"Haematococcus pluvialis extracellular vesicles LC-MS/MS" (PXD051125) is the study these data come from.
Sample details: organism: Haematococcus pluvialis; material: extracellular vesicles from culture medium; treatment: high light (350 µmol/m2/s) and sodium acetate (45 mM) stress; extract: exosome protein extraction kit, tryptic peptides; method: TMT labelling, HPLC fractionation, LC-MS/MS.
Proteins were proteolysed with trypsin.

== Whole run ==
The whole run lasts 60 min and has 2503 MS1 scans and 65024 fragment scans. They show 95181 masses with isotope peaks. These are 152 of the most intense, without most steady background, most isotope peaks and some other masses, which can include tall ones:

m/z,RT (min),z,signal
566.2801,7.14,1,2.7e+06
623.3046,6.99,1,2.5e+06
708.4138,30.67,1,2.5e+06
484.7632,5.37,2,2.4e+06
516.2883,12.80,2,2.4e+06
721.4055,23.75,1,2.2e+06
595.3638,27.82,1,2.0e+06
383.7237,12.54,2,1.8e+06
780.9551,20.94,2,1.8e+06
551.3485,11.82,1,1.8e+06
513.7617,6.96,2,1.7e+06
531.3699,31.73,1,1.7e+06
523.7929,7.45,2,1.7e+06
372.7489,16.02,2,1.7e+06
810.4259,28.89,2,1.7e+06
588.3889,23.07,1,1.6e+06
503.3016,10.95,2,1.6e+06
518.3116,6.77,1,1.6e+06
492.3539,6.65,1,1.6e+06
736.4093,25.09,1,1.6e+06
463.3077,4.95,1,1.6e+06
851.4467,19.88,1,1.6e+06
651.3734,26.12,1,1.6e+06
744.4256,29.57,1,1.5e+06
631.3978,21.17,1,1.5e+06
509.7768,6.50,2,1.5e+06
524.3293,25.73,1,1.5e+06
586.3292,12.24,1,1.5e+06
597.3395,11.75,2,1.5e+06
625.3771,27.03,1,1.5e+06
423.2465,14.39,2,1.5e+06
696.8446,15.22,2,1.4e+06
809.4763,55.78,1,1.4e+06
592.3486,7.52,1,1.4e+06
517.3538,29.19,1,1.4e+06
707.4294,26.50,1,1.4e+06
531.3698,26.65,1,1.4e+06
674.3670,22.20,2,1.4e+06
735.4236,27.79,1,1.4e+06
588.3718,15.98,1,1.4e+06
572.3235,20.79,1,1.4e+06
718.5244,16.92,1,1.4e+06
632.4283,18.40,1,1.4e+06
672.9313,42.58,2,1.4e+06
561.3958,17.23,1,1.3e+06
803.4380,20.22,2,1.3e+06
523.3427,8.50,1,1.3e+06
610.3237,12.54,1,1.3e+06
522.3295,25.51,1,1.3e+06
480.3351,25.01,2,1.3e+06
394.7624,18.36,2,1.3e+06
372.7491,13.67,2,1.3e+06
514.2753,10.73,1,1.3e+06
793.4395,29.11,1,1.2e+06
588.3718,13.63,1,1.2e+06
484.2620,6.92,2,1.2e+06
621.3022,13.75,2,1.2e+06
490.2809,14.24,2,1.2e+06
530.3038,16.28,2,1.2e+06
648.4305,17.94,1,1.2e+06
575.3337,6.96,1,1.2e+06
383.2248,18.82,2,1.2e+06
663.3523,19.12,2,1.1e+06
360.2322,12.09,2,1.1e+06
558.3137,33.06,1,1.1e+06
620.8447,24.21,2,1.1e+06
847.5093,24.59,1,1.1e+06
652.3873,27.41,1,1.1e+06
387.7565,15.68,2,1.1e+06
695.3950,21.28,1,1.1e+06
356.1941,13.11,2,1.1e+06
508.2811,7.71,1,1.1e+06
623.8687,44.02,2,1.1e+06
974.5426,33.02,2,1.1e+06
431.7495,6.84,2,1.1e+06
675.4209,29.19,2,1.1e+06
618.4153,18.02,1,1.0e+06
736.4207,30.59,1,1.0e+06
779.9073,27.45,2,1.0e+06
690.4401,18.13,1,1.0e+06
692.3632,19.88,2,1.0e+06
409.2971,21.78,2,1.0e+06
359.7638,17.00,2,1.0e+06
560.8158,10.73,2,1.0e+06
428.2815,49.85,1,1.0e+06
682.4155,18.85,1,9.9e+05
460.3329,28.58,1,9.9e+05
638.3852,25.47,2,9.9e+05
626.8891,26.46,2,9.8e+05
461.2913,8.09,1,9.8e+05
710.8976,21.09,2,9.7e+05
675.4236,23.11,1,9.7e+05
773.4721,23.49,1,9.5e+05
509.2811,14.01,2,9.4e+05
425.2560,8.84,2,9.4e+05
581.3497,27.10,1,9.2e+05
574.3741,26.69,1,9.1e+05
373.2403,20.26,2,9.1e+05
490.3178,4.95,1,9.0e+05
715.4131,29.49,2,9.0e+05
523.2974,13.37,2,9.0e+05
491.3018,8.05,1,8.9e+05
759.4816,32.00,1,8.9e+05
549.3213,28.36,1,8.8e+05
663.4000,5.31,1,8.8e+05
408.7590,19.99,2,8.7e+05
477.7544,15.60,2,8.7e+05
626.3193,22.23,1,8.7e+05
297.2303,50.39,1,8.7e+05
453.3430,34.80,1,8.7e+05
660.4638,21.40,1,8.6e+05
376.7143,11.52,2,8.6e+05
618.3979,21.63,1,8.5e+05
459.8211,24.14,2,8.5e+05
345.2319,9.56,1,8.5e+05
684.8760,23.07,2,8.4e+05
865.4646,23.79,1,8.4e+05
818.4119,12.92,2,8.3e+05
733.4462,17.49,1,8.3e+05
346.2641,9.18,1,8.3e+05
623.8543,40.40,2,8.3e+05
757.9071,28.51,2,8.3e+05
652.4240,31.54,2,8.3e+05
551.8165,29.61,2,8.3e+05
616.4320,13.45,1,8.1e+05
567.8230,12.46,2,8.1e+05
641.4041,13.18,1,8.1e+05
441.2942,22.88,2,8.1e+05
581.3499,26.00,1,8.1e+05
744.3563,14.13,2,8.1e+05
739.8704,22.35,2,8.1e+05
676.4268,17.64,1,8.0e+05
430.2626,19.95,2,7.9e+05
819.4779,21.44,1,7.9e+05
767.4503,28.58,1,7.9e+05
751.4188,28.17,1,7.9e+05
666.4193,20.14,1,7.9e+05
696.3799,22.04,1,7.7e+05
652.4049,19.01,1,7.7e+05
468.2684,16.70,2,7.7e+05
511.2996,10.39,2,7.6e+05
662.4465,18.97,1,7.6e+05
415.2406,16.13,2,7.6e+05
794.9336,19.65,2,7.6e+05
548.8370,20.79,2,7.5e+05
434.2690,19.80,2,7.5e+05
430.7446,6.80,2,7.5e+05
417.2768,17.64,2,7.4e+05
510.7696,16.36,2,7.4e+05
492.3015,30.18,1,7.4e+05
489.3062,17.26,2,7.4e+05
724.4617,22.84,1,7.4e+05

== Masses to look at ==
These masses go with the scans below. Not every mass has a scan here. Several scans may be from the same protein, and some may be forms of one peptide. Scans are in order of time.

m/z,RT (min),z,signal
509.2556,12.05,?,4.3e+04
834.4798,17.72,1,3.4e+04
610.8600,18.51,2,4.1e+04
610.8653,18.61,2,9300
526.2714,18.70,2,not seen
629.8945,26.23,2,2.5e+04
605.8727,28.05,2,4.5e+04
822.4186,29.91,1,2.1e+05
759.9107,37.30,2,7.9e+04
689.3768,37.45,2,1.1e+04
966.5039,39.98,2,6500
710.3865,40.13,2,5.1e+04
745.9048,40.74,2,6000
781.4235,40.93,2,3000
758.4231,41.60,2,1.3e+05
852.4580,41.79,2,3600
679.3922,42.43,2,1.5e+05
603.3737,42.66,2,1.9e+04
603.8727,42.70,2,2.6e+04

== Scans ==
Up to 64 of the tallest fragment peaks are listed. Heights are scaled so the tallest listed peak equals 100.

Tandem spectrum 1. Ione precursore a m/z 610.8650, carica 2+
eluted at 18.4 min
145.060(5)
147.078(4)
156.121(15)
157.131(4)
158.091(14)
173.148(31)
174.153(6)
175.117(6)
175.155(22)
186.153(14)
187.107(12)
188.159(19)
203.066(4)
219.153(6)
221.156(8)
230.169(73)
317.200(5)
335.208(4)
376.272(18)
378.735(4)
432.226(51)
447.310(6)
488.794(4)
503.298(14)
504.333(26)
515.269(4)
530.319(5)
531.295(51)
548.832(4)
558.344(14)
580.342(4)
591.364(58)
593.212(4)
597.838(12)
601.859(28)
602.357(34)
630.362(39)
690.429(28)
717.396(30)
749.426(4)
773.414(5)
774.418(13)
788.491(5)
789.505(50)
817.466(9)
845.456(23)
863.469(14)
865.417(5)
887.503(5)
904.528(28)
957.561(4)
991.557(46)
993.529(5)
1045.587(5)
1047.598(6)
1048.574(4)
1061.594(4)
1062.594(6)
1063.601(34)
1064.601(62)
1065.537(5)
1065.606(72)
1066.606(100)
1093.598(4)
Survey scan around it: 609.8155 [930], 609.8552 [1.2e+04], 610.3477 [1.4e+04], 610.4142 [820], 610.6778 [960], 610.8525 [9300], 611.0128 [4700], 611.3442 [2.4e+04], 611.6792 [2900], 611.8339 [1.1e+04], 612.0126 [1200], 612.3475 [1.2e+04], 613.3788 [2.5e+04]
Peak labels: {"int SG": 145.060, "int VS": 187.107, "tag ion": 230.169, "b1": 317.200, "y1": 376.272, "b2": 432.226, "y2": 447.310, "a3": 503.298, "y3": 504.333, "b3": 531.295, "y4": 591.364, "p-H2O++": 601.859, "p-NH3++": 602.357, "b4": 630.362, "y5": 690.429, "b5": 717.396, "b6": 774.418, "y6": 789.505, "b7": 845.456, "y7-NH3": 887.503, "y7": 904.528}
Ranking:
1. (tmt)-SDVVSGAK(tmt), very high

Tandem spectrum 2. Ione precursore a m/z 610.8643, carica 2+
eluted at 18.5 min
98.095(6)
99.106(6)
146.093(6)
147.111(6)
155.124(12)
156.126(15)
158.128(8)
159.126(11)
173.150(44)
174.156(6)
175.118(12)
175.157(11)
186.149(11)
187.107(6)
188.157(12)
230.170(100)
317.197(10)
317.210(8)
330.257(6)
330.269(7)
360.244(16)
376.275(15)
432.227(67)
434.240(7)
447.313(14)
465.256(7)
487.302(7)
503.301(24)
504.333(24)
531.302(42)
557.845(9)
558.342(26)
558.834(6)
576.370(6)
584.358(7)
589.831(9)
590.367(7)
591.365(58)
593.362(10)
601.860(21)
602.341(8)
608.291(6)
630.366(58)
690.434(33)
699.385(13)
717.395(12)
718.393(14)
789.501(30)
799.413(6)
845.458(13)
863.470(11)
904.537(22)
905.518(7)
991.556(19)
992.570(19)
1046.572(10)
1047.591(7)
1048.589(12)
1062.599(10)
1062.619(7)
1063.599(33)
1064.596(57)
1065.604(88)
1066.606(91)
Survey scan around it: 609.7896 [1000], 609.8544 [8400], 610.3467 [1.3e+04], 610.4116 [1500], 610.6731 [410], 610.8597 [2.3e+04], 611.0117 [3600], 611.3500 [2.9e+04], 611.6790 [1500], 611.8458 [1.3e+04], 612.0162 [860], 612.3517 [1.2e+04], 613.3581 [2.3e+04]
The same precursor as scan 1 and at about the same time. Shared peaks include scan 1's b7, y1, y2, y3, y4, y5, y6 and y7.
Peak labels: {"tag ion": 230.170, "b1": 317.197, "y1": 376.275, "b2": 432.227, "y2": 447.313, "y3-NH3": 487.302, "a3": 503.301, "y3": 504.333, "b3": 531.302, "y4": 591.365, "p-H2O++": 601.860, "b4": 630.366, "y5": 690.434, "b5-H2O": 699.385, "b5": 717.395, "y6": 789.501, "b7": 845.458, "y7": 904.537}
Ranking:
1. (tmt)-SDVVSGAK(tmt), very high

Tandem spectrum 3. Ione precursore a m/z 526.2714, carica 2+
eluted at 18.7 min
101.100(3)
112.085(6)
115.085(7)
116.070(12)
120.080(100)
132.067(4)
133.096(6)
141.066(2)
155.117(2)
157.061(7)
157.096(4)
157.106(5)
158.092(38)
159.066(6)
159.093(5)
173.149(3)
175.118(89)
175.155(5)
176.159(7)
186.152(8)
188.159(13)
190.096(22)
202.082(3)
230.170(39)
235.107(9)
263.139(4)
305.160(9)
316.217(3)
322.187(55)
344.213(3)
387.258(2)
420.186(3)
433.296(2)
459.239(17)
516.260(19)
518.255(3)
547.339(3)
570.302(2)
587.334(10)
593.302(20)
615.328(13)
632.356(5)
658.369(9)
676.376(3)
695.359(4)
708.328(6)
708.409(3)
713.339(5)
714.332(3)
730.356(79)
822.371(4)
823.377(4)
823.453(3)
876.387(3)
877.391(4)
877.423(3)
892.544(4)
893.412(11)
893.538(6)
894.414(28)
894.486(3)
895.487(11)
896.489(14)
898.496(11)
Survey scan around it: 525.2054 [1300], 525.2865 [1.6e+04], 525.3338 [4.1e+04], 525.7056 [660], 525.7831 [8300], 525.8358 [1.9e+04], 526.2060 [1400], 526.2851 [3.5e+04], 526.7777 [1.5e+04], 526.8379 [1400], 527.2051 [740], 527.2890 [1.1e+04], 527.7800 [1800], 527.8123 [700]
Peak labels: {"immonium R-NH3": 112.085, "immonium F": 120.080, "int GV": 157.096, "y1-H2O": 157.106, "y1-NH3": 158.092, "y1": 175.118, "tag ion": 230.170, "y2-NH3": 305.160, "a1": 316.217, "y2": 322.187, "b1": 344.213, "y3-NH3": 420.186, "b2": 459.239, "b3": 516.260, "a4": 587.334, "y5": 593.302, "b4": 615.328, "y6": 708.328, "b5": 730.356, "b6": 877.423}
Ranking:
1. (tmt)-NDGVDFR, high

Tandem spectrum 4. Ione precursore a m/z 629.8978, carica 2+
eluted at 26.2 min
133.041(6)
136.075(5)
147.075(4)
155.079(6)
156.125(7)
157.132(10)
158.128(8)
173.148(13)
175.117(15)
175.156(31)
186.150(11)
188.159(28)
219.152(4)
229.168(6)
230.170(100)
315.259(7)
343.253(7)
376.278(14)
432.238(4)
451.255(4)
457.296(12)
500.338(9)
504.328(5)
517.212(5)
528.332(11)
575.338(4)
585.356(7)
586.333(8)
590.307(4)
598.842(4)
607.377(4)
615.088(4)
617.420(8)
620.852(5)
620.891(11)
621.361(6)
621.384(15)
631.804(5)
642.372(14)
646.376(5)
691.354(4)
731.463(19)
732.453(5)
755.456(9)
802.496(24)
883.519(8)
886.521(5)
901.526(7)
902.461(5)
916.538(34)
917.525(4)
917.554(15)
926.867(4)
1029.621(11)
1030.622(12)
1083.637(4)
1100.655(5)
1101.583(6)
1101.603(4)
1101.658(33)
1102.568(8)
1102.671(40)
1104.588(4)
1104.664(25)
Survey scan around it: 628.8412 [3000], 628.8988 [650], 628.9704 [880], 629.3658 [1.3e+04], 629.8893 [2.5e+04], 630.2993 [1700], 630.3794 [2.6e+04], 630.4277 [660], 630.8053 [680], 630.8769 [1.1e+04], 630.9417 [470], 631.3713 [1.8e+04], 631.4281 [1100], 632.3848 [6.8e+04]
Peak labels: {"tag ion": 230.170, "a1": 315.259, "b1": 343.253, "y1": 376.278, "b2": 457.296, "a3": 500.338, "y2": 504.328, "b3": 528.332, "b4": 585.356, "y3": 617.420, "p-H2O++": 620.891, "p-NH3++": 621.384, "b5": 642.372, "y5": 731.463, "b6": 755.456, "y6": 802.496, "b7": 883.519, "y7": 916.538}
Ranking:
1. (tmt)-INAGGLQK(tmt), very high

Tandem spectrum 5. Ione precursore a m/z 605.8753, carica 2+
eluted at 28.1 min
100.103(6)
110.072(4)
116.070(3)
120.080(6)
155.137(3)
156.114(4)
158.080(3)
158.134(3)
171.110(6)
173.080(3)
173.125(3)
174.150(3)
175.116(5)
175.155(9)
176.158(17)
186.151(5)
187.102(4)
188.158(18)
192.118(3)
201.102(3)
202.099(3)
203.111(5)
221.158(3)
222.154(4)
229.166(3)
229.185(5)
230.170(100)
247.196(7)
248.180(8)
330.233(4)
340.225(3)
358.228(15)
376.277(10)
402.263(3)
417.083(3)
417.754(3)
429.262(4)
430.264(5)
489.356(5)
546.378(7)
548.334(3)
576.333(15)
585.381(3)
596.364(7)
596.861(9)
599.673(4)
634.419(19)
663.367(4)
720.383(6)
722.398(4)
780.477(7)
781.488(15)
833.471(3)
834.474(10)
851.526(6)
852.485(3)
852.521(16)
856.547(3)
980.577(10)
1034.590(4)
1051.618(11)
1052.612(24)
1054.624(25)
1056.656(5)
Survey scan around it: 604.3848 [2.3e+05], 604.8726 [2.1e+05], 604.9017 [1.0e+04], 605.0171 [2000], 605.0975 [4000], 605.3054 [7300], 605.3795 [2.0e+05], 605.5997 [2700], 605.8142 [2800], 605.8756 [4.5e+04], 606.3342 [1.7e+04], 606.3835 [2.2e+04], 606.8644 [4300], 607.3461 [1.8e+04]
Peak labels: {"immonium F": 120.080, "tag ion": 230.170, "a1": 330.233, "b1": 358.228, "y1": 376.277, "y6-NH3++": 417.754, "b2": 429.262, "y2": 489.356, "y3": 546.378, "a3": 548.334, "b3": 576.333, "p-NH3++": 596.364, "p-NH3++ M+1": 596.861, "b4": 663.367, "b5": 720.383, "y5": 780.477, "b6": 833.471, "b6 M+1": 834.474, "y6": 851.526}
Ranking:
1. (tmt)-QAFSGIK(tmt) isolated at M+2, very high

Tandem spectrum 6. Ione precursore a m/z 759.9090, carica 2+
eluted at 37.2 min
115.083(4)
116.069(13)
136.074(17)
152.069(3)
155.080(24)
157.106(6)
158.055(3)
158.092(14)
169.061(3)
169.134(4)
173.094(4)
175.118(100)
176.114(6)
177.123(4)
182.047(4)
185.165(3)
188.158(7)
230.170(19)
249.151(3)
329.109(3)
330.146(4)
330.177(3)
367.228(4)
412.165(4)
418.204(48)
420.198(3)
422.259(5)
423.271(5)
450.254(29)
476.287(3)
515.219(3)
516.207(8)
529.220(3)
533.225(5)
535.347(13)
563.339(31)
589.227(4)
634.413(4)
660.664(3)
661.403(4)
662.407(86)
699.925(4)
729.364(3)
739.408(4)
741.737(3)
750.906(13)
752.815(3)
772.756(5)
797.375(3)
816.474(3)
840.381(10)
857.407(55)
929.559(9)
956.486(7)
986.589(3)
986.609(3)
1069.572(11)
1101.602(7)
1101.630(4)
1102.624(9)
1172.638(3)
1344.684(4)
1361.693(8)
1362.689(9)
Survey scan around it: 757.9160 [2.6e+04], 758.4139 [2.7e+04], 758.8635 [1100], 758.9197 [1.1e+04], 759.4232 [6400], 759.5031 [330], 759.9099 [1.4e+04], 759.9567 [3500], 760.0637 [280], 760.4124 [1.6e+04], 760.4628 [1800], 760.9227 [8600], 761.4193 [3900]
Peak labels: {"immonium Y": 136.074, "int PG": 155.080, "y1-H2O": 157.106, "y1-NH3": 158.092, "y1": 175.118, "tag ion": 230.170, "y3-NH3": 330.146, "y4": 418.204, "y9-H2O++": 420.198, "a2": 422.259, "b2": 450.254, "y5-H2O": 515.219, "y5-NH3": 516.207, "y5": 533.225, "a3": 535.347, "b3": 563.339, "a4": 634.413, "b4": 662.407, "p-H2O++": 750.906, "b6": 816.474, "y9-NH3": 840.381, "y9": 857.407, "b7": 929.559, "y10": 956.486, "b8": 986.589, "y11": 1069.572, "b9": 1101.602, "b10": 1172.638, "b12": 1344.684}
Ranking:
1. (tmt)-GYIVPGLGDAGDR, very high

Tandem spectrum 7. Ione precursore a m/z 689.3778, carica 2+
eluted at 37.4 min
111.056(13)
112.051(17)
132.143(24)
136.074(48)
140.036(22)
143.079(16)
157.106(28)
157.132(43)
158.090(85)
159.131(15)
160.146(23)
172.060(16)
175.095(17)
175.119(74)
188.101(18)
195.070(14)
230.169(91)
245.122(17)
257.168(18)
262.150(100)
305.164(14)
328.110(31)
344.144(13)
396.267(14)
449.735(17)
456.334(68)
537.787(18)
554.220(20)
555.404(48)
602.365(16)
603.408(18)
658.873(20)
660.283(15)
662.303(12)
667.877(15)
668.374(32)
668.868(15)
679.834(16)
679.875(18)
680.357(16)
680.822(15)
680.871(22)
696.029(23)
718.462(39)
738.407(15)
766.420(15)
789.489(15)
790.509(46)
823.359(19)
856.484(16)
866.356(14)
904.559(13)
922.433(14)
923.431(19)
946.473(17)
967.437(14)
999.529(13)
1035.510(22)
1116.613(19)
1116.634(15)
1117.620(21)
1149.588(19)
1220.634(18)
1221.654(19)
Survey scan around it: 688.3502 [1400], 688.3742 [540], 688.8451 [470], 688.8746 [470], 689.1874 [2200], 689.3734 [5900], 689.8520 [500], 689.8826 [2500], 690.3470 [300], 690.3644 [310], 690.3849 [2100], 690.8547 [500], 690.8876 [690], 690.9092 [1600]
Peak labels: {"immonium Y": 136.074, "y1-H2O": 157.106, "y1-NH3": 158.090, "y1": 175.119, "tag ion": 230.169, "y2-NH3": 245.122, "y2": 262.150, "b2": 456.334, "b3": 555.404, "y6": 660.283, "p-NH3++": 680.871, "b4": 718.462, "y7": 823.359, "y8": 922.433, "y9": 1035.510, "b8": 1116.613, "b8 M+1": 1117.620}
Ranking:
1. (tmt)-LLVYAPDDSR, very high

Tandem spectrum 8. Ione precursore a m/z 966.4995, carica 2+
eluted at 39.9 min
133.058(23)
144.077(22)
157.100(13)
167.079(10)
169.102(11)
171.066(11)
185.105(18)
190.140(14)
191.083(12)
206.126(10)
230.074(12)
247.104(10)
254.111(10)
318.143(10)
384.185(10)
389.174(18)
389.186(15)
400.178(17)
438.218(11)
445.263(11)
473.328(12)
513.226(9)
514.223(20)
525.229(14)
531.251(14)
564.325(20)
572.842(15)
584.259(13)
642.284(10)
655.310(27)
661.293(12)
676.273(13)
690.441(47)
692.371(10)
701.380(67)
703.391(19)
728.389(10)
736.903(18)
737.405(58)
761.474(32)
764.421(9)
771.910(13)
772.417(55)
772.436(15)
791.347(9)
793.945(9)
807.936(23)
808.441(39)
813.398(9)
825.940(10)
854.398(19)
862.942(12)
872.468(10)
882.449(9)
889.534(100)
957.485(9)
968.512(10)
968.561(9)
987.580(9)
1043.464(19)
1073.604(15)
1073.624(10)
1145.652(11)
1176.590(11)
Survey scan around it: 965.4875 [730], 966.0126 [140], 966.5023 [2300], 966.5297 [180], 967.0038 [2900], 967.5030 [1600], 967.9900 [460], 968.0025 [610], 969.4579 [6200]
Peak labels: {"y3-NH3": 230.074, "y3": 247.104, "y4": 318.143, "int AQPS": 384.185, "y5": 389.174, "int PSAQE": 513.226, "y7-NH3": 514.223, "y7": 531.251, "y8-H2O": 642.284, "b4": 690.441, "b5": 761.474, "b6": 889.534, "p-H2O++": 957.485, "b7-H2O": 968.561, "y12": 1043.464, "b8": 1073.624}
Ranking:
1. (tmt)-FITVAQPSAQEAAAAGGN, high

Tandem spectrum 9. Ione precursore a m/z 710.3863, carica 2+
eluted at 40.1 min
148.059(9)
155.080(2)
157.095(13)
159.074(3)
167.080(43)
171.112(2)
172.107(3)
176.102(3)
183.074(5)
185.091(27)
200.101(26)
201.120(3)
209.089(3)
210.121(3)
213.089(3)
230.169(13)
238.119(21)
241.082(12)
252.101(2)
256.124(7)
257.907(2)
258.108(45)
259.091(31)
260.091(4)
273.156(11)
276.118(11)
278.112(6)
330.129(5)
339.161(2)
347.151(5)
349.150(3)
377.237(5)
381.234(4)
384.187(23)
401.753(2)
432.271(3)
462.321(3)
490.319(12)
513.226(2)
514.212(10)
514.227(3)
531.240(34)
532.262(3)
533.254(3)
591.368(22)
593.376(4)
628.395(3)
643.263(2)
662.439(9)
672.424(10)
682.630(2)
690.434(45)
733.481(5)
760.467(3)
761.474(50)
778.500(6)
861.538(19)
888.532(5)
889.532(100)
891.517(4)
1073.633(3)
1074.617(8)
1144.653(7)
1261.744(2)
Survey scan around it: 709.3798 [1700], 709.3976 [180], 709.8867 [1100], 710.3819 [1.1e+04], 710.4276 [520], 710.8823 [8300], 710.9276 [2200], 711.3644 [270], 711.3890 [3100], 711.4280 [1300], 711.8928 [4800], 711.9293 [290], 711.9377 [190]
Against scan 8, this peptide measures about 512.23 Da lighter. Shared peaks include that scan's b4, b5 and b6. Moved by the same mass: that scan's y12 to 531.240 (y5 here).
Peak labels: {"y1": 148.059, "int PS-CO": 157.095, "int PS-H2O": 167.080, "int VA": 171.112, "int AQ-CO": 172.107, "int PS": 185.091, "int AQ": 200.101, "tag ion": 230.169, "y2-H2O": 258.108, "y2-NH3": 259.091, "y2": 276.118, "y3-NH3": 330.129, "y3": 347.151, "b1": 377.237, "int AQPS": 384.187, "a2": 462.321, "b2": 490.319, "y5-H2O": 513.226, "y5-NH3": 514.212, "y5": 531.240, "b3": 591.368, "a4": 662.439, "b4-H2O": 672.424, "b4": 690.434, "a5": 733.481, "b5": 761.474, "a6": 861.538, "b6": 889.532, "b9": 1144.653}
Ranking:
1. (tmt)-FITVAQPSAQE, very high

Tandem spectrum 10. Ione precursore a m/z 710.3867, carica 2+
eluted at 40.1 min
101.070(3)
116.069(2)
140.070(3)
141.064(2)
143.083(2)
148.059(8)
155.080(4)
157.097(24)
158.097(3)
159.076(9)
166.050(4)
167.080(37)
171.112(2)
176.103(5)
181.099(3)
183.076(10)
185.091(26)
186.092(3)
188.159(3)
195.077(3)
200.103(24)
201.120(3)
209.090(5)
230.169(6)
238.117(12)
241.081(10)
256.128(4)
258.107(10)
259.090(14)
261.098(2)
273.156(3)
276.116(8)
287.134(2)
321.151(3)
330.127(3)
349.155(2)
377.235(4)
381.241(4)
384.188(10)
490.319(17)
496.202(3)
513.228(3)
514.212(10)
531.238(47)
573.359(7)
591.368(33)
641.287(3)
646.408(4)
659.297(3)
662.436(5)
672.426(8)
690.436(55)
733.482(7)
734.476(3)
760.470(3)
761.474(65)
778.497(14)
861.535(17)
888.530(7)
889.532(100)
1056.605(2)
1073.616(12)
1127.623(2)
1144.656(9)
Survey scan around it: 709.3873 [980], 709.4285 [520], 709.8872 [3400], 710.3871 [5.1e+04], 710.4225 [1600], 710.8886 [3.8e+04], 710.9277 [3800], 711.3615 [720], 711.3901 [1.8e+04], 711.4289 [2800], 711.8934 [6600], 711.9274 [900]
Same precursor as scan 9 and at about the same time. The peaks in common include that scan's b3, b4, b5, b6, b9, y1, y2 and y5.
Peak labels: {"immonium Q": 101.070, "int SA-H2O": 141.064, "y1": 148.059, "int PS-CO": 157.097, "int SA": 159.076, "int PS-H2O": 167.080, "int VA": 171.112, "int PS": 185.091, "int PS M+1": 186.092, "int AQ": 200.103, "tag ion": 230.169, "int PSA-H2O": 238.117, "int PSA": 256.128, "y2-H2O": 258.107, "y2-NH3": 259.090, "y2": 276.116, "int SAQ": 287.134, "y3-NH3": 330.127, "b1": 377.235, "int AQPS": 384.188, "b2": 490.319, "y5-H2O": 513.228, "y5-NH3": 514.212, "y5": 531.238, "b3-H2O": 573.359, "b3": 591.368, "y6-H2O": 641.287, "y6": 659.297, "b4-H2O": 672.426, "b4": 690.436, "a5": 733.482, "b5": 761.474, "a6": 861.535, "b6": 889.532, "b8": 1073.616, "b9-NH3": 1127.623, "b9": 1144.656}
Ranking:
1. (tmt)-FITVAQPSAQE, very high

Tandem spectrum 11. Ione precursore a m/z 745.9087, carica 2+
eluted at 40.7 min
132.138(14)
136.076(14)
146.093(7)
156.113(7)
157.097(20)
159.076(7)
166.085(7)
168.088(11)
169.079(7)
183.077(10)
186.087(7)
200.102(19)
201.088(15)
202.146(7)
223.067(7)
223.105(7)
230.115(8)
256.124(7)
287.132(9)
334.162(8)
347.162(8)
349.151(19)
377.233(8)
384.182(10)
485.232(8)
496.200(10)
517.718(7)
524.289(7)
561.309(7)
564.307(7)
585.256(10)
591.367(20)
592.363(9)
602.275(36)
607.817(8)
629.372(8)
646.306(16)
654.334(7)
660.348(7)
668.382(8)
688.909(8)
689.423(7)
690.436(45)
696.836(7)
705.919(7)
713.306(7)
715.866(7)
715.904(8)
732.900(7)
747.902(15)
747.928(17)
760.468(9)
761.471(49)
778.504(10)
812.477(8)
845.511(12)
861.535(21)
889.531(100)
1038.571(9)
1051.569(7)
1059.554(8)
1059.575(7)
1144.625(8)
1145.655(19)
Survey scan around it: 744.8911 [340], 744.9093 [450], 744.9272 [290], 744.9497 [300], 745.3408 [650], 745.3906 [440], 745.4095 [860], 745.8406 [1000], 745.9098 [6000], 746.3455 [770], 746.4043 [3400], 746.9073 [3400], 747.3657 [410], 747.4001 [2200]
Relative to scan 10, this peptide measures about 71.04 Da heavier. The peaks in common include scan 10's b1, b3, b4, b5 and b6. Shifted by that mass: that scan's y5 to 602.275 (y6 here).
Peak labels: {"y2-H2O": 201.088, "int SAQ": 287.132, "b1": 377.233, "y6-NH3": 585.256, "b3": 591.367, "y6": 602.275, "b4": 690.436, "y7-NH3": 713.306, "b5": 761.471, "a6": 861.535, "b6": 889.531}
Ranking:
1. (tmt)-FITVAQPSAQEA, very high

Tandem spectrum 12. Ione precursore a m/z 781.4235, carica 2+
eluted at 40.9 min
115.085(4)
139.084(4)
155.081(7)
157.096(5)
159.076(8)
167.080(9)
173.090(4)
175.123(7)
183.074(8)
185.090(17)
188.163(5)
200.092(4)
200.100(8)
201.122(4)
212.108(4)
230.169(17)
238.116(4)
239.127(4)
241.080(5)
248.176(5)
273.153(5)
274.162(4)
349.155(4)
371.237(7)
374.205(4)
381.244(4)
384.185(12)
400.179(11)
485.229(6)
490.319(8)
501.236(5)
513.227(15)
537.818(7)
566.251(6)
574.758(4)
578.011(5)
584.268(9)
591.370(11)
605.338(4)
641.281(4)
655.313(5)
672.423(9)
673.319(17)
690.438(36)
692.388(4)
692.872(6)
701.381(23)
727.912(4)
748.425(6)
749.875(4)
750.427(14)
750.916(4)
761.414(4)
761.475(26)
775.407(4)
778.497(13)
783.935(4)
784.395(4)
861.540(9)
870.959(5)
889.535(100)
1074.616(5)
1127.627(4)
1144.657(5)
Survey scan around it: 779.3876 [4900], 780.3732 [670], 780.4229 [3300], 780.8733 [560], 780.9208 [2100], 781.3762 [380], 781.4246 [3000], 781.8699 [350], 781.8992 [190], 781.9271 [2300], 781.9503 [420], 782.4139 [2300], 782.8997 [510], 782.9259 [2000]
Relative to scan 11, this peptide measures about 71.03 Da heavier. Shared peaks include that scan's b3, b4, b5 and b6. Shifted by that mass: that scan's y6 to 673.319 (y7 here).
Peak labels: {"tag ion": 230.169, "int AQPS": 384.185, "y4-H2O": 400.179, "b2": 490.319, "int PSAQE": 513.227, "int PSAQEA": 584.268, "b3": 591.370, "b4-H2O": 672.423, "y7": 673.319, "b4": 690.438, "b5": 761.475, "a6": 861.540, "b6": 889.535, "b9-NH3": 1127.627, "b9": 1144.657}
Ranking:
1. (tmt)-FITVAQPSAQEAA, very high

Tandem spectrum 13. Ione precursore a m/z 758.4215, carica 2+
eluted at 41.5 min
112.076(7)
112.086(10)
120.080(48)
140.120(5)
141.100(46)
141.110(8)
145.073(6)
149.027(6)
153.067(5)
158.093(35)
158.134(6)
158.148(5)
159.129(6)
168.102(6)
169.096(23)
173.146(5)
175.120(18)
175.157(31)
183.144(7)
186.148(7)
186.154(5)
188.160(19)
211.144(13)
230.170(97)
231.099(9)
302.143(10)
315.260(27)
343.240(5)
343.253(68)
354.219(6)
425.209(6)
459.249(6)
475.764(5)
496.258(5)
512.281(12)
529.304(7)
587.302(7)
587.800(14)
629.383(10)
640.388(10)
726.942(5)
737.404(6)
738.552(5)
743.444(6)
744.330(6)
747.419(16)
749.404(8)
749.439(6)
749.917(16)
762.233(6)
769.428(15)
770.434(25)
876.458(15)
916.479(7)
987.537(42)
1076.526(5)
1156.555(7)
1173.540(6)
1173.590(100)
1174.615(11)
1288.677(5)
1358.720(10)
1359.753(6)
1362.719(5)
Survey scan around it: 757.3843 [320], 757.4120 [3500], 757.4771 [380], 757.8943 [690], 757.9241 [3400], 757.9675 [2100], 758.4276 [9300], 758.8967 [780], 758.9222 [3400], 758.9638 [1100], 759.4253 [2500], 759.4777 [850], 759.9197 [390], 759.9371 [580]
Peak labels: {"immonium R-NH3": 112.086, "immonium F": 120.080, "y1-NH3": 158.093, "int PA": 169.096, "y1": 175.120, "int PL": 211.144, "tag ion": 230.170, "y3-NH3": 302.143, "a1": 315.260, "b1": 343.253, "y5-NH3": 512.281, "y5": 529.304, "y11++": 587.302, "b4": 640.388, "y7": 747.419, "p-H2O++": 749.404, "p-NH3++": 749.917, "b5": 769.428, "y8": 876.458, "b7": 987.537, "y10": 1076.526, "y11-NH3": 1156.555, "y11": 1173.590}
Ranking:
1. (tmt)-LPAEEFAPLGSR, very high

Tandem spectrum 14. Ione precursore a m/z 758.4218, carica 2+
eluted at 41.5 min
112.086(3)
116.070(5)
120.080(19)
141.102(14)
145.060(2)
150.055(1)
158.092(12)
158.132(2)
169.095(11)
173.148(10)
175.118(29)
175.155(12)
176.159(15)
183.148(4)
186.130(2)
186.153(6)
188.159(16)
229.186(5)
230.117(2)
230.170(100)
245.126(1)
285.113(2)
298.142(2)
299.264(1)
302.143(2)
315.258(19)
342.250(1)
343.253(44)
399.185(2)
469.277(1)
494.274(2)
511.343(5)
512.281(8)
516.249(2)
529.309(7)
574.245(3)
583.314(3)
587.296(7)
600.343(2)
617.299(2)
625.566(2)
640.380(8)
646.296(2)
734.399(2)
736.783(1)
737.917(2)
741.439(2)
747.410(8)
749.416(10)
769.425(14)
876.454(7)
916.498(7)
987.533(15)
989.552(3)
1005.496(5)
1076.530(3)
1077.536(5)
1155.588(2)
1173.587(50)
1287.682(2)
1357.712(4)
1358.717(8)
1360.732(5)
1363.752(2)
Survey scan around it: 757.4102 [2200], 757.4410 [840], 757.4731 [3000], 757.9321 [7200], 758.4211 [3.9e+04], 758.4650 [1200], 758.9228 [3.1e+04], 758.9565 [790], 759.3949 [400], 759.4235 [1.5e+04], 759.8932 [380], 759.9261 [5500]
The same precursor as scan 13 and at about the same time. The peaks in common include scan 13's b7, y1, y5, y7, y8, y10, y11 and y11++.
Peak labels: {"immonium R-NH3": 112.086, "immonium F": 120.080, "int PA-CO": 141.102, "int GS": 145.060, "y1-NH3": 158.092, "int PA": 169.095, "y1": 175.118, "tag ion": 230.170, "y2-NH3": 245.126, "y3-NH3": 302.143, "a1": 315.258, "b1": 343.253, "b3": 511.343, "y5-NH3": 512.281, "y5": 529.309, "int PAEEF": 574.245, "y6-NH3": 583.314, "y11++": 587.296, "y6": 600.343, "b4": 640.380, "y7": 747.410, "p-H2O++": 749.416, "b5": 769.425, "y8": 876.454, "b6": 916.498, "b7": 987.533, "y9": 1005.496, "y10": 1076.530, "y11-H2O": 1155.588, "y11": 1173.587}
Ranking:
1. (tmt)-LPAEEFAPLGSR, very high

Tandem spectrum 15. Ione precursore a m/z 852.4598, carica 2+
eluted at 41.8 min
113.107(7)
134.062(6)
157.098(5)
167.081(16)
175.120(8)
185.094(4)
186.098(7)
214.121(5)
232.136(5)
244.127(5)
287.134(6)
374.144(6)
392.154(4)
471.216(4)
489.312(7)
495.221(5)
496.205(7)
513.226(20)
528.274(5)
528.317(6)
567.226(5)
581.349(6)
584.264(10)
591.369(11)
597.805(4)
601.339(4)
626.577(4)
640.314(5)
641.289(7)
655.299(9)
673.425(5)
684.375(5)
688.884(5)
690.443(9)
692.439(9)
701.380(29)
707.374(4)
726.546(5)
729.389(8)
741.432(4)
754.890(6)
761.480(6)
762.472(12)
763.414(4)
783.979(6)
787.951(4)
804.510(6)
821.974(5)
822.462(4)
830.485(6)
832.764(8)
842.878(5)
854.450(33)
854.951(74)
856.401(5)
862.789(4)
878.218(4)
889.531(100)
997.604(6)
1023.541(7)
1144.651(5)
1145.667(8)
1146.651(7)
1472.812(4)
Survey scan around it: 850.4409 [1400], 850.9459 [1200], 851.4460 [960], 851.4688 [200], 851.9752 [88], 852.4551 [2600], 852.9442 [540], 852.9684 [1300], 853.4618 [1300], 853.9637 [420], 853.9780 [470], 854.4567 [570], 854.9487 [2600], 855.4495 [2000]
Against scan 12, this peptide measures about 142.07 Da heavier. Shared peaks include scan 12's b3, b4, b5, b6 and b9.
Peak labels: {"y3-H2O": 214.121, "int SAQ": 287.134, "int PSAQEA": 584.264, "b3": 591.369, "b4": 690.443, "b5": 761.480, "b6": 889.531, "b9": 1144.651, "b12": 1472.812}
Ranking:
1. (tmt)-FITVAQPSAQEAAAA, moderate

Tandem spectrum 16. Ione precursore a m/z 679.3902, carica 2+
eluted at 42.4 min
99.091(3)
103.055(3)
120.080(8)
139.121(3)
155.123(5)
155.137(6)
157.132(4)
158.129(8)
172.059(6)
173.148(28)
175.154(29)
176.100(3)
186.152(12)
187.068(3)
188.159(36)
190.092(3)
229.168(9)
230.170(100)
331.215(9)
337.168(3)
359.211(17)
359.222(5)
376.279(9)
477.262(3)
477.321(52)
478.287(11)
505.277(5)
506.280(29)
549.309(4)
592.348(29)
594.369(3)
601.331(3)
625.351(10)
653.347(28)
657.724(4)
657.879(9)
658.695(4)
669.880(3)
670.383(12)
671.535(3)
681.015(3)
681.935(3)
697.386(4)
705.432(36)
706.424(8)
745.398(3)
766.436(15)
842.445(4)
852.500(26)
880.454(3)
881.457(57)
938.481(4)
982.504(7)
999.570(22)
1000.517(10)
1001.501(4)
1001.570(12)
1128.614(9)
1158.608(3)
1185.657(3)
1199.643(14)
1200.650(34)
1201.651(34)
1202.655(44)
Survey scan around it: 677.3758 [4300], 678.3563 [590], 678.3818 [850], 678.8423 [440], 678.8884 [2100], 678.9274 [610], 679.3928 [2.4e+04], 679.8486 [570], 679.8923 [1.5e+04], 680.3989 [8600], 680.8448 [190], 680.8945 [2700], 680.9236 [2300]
Peak labels: {"immonium F": 120.080, "tag ion": 230.170, "a1": 331.215, "b1": 359.211, "y1": 376.279, "y2": 477.321, "a2": 478.287, "b2": 506.280, "y3": 592.348, "a3": 625.351, "b3": 653.347, "p-H2O++": 670.383, "y4": 705.432, "b4": 766.436, "y5": 852.500, "b5": 881.457, "b6": 982.504, "y6": 999.570}
Ranking:
1. (tmt)-EFFLDTK(tmt), very high

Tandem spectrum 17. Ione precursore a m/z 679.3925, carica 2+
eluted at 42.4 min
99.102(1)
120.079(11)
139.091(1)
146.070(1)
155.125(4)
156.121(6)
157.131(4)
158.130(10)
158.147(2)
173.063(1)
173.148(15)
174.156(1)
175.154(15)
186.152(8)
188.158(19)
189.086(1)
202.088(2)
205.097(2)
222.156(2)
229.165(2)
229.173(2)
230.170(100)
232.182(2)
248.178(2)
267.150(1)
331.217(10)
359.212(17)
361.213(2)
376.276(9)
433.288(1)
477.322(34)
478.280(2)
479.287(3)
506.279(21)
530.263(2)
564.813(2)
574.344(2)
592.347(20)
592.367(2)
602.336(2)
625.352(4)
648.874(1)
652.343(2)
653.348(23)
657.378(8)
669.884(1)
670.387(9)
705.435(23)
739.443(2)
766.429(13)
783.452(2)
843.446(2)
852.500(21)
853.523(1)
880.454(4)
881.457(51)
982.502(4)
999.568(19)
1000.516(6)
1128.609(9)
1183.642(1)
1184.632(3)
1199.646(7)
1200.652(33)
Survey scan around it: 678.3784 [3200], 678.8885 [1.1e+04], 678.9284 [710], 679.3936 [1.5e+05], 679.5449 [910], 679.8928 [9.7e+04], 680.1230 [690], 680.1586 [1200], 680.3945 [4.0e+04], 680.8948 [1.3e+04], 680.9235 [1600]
The same precursor as scan 16 and at about the same time. Recurring here: that scan's b5, b6, y1, y2, y3, y4, y5 and y6.
Peak labels: {"immonium F": 120.079, "tag ion": 230.170, "a1": 331.217, "b1": 359.212, "y1": 376.276, "y2": 477.322, "a2": 478.280, "b2": 506.279, "y3-H2O": 574.344, "y3": 592.347, "a3": 625.352, "b3": 653.348, "p-H2O++": 670.387, "y4": 705.435, "b4": 766.429, "y5": 852.500, "b5": 881.457, "b6": 982.502, "y6": 999.568}
Ranking:
1. (tmt)-EFFLDTK(tmt), very high

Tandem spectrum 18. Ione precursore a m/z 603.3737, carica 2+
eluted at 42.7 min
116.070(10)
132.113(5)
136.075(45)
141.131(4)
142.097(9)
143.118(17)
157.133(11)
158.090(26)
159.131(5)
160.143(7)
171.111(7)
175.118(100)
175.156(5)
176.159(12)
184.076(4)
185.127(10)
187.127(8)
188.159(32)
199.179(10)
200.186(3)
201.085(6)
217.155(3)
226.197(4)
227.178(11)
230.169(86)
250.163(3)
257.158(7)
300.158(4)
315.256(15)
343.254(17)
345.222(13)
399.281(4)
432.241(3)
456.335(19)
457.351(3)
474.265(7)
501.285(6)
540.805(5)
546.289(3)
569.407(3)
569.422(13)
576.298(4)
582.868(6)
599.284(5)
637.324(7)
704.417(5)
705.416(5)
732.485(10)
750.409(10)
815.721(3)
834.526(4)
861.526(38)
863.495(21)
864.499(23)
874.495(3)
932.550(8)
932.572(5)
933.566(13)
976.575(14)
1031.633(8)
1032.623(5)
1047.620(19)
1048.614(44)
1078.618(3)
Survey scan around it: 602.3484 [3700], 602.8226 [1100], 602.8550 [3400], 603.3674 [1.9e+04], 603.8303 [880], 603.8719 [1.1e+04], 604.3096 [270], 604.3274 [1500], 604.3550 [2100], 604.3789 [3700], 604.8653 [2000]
Peak labels: {"immonium Y": 136.075, "int AV-CO": 143.118, "y1-NH3": 158.090, "int AV": 171.111, "y1": 175.118, "int EA": 201.085, "tag ion": 230.169, "y2-NH3": 257.158, "a1": 315.256, "b1": 343.254, "y3": 345.222, "b2": 456.335, "y4": 474.265, "b3": 569.422, "y5": 637.324, "b4": 732.485, "y6": 750.409, "b5": 861.526, "y7": 863.495, "b6": 932.572, "b7": 1031.633}
Ranking:
1. (tmt)-ILIYEAVR, very high

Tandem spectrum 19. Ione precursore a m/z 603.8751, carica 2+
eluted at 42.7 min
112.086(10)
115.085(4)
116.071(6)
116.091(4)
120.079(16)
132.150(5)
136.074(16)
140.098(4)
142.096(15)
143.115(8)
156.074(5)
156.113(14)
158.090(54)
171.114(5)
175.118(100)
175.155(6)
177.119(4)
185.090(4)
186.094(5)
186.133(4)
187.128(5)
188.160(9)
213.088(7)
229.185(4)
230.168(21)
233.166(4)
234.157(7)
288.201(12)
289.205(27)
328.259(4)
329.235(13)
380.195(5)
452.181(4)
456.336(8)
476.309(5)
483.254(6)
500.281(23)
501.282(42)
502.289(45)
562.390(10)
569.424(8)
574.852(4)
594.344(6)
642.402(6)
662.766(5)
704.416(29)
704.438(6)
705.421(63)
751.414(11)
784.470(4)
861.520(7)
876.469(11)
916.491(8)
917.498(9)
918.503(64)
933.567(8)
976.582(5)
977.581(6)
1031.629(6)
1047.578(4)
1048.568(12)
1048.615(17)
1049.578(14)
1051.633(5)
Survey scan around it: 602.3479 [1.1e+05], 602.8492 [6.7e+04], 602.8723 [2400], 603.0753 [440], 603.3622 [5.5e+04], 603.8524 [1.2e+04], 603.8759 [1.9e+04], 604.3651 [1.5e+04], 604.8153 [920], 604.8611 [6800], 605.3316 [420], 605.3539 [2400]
Peak labels: {"immonium R-NH3": 112.086, "immonium Y": 136.074, "y1-NH3": 158.090, "y1": 175.118, "tag ion": 230.168, "b2": 456.336, "b3": 569.424, "b5": 861.520, "b7": 1031.629}
Ranking:
1. (tmt)-ILIYEAVR isolated at M+1, high

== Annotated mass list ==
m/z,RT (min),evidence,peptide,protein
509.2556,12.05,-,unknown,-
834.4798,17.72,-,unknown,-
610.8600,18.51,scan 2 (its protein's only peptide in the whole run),(tmt)-SDVVSGAK(tmt),Nucleosome assembly protein (A0A699ZSX3) (rests on one peptide)
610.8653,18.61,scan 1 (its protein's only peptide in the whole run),(tmt)-SDVVSGAK(tmt),Nucleosome assembly protein (A0A699ZSX3) (rests on one peptide)
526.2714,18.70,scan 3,(tmt)-NDGVDFR,Acetohydroxy-acid reductoisomerase (A0A699ZA77)
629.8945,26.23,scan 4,(tmt)-INAGGLQK(tmt),Sodium/calcium exchanger membrane region domain-containing protein (A0A699ZIR2)
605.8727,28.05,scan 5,(tmt)-QAFSGIK(tmt) isolated at M+2,Acetohydroxy-acid reductoisomerase (A0A699ZA77)
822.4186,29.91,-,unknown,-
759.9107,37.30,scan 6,(tmt)-GYIVPGLGDAGDR,uracil phosphoribosyltransferase (A0A699YTZ7)
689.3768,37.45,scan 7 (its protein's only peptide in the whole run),(tmt)-LLVYAPDDSR,DNA-directed RNA polymerase (A0A6A0ALW5) (rests on one peptide)
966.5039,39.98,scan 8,(tmt)-FITVAQPSAQEAAAAGGN,Eukaryotic translation initiation factor 3 subunit L (A0A699YGM6)
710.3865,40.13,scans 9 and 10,(tmt)-FITVAQPSAQE,Eukaryotic translation initiation factor 3 subunit L (A0A699YGM6)
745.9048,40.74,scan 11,(tmt)-FITVAQPSAQEA,Eukaryotic translation initiation factor 3 subunit L (A0A699YGM6)
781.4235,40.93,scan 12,(tmt)-FITVAQPSAQEAA,Eukaryotic translation initiation factor 3 subunit L (A0A699YGM6)
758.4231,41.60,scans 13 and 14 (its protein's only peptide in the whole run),(tmt)-LPAEEFAPLGSR,Ubiquitin-like 1-activating enzyme E1A (A0A6A0ACT8) (rests on one peptide)
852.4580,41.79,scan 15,(tmt)-FITVAQPSAQEAAAA (uncertain),"Eukaryotic translation initiation factor 3 subunit L (A0A699YGM6), if the peptide is right"
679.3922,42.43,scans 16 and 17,(tmt)-EFFLDTK(tmt),Sodium/calcium exchanger membrane region domain-containing protein (A0A699ZIR2)
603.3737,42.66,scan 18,(tmt)-ILIYEAVR,uracil phosphoribosyltransferase (A0A699YTZ7)
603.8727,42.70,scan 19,(tmt)-ILIYEAVR isolated at M+1,uracil phosphoribosyltransferase (A0A699YTZ7)

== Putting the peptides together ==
- Scans 3 and 5: 2 peptides of Acetohydroxy-acid reductoisomerase (HaLaN_16531, A0A699ZA77, Haematococcus lacustris). These scans cover residues 49-55 and 164-170 of its 488 residues.
- Scans 4, 16 and 17: 2 peptides of Sodium/calcium exchanger membrane region domain-containing protein (HaLaN_19241, A0A699ZIR2, Haematococcus lacustris). These scans cover residues 31-45 of its 553 residues.
- Scans 6, 18 and 19: 2 peptides of uracil phosphoribosyltransferase (HaLaN_09632, A0A699YTZ7, Haematococcus lacustris). These scans cover residues 12-19 and 170-182 of its 188 residues.
- Scans 8, 9, 10, 11 and 12: 4 peptides of Eukaryotic translation initiation factor 3 subunit L (HaLaN_04407, A0A699YGM6, Haematococcus lacustris). These scans cover residues 269-286 of its 311 residues. Scan 15 may belong here too.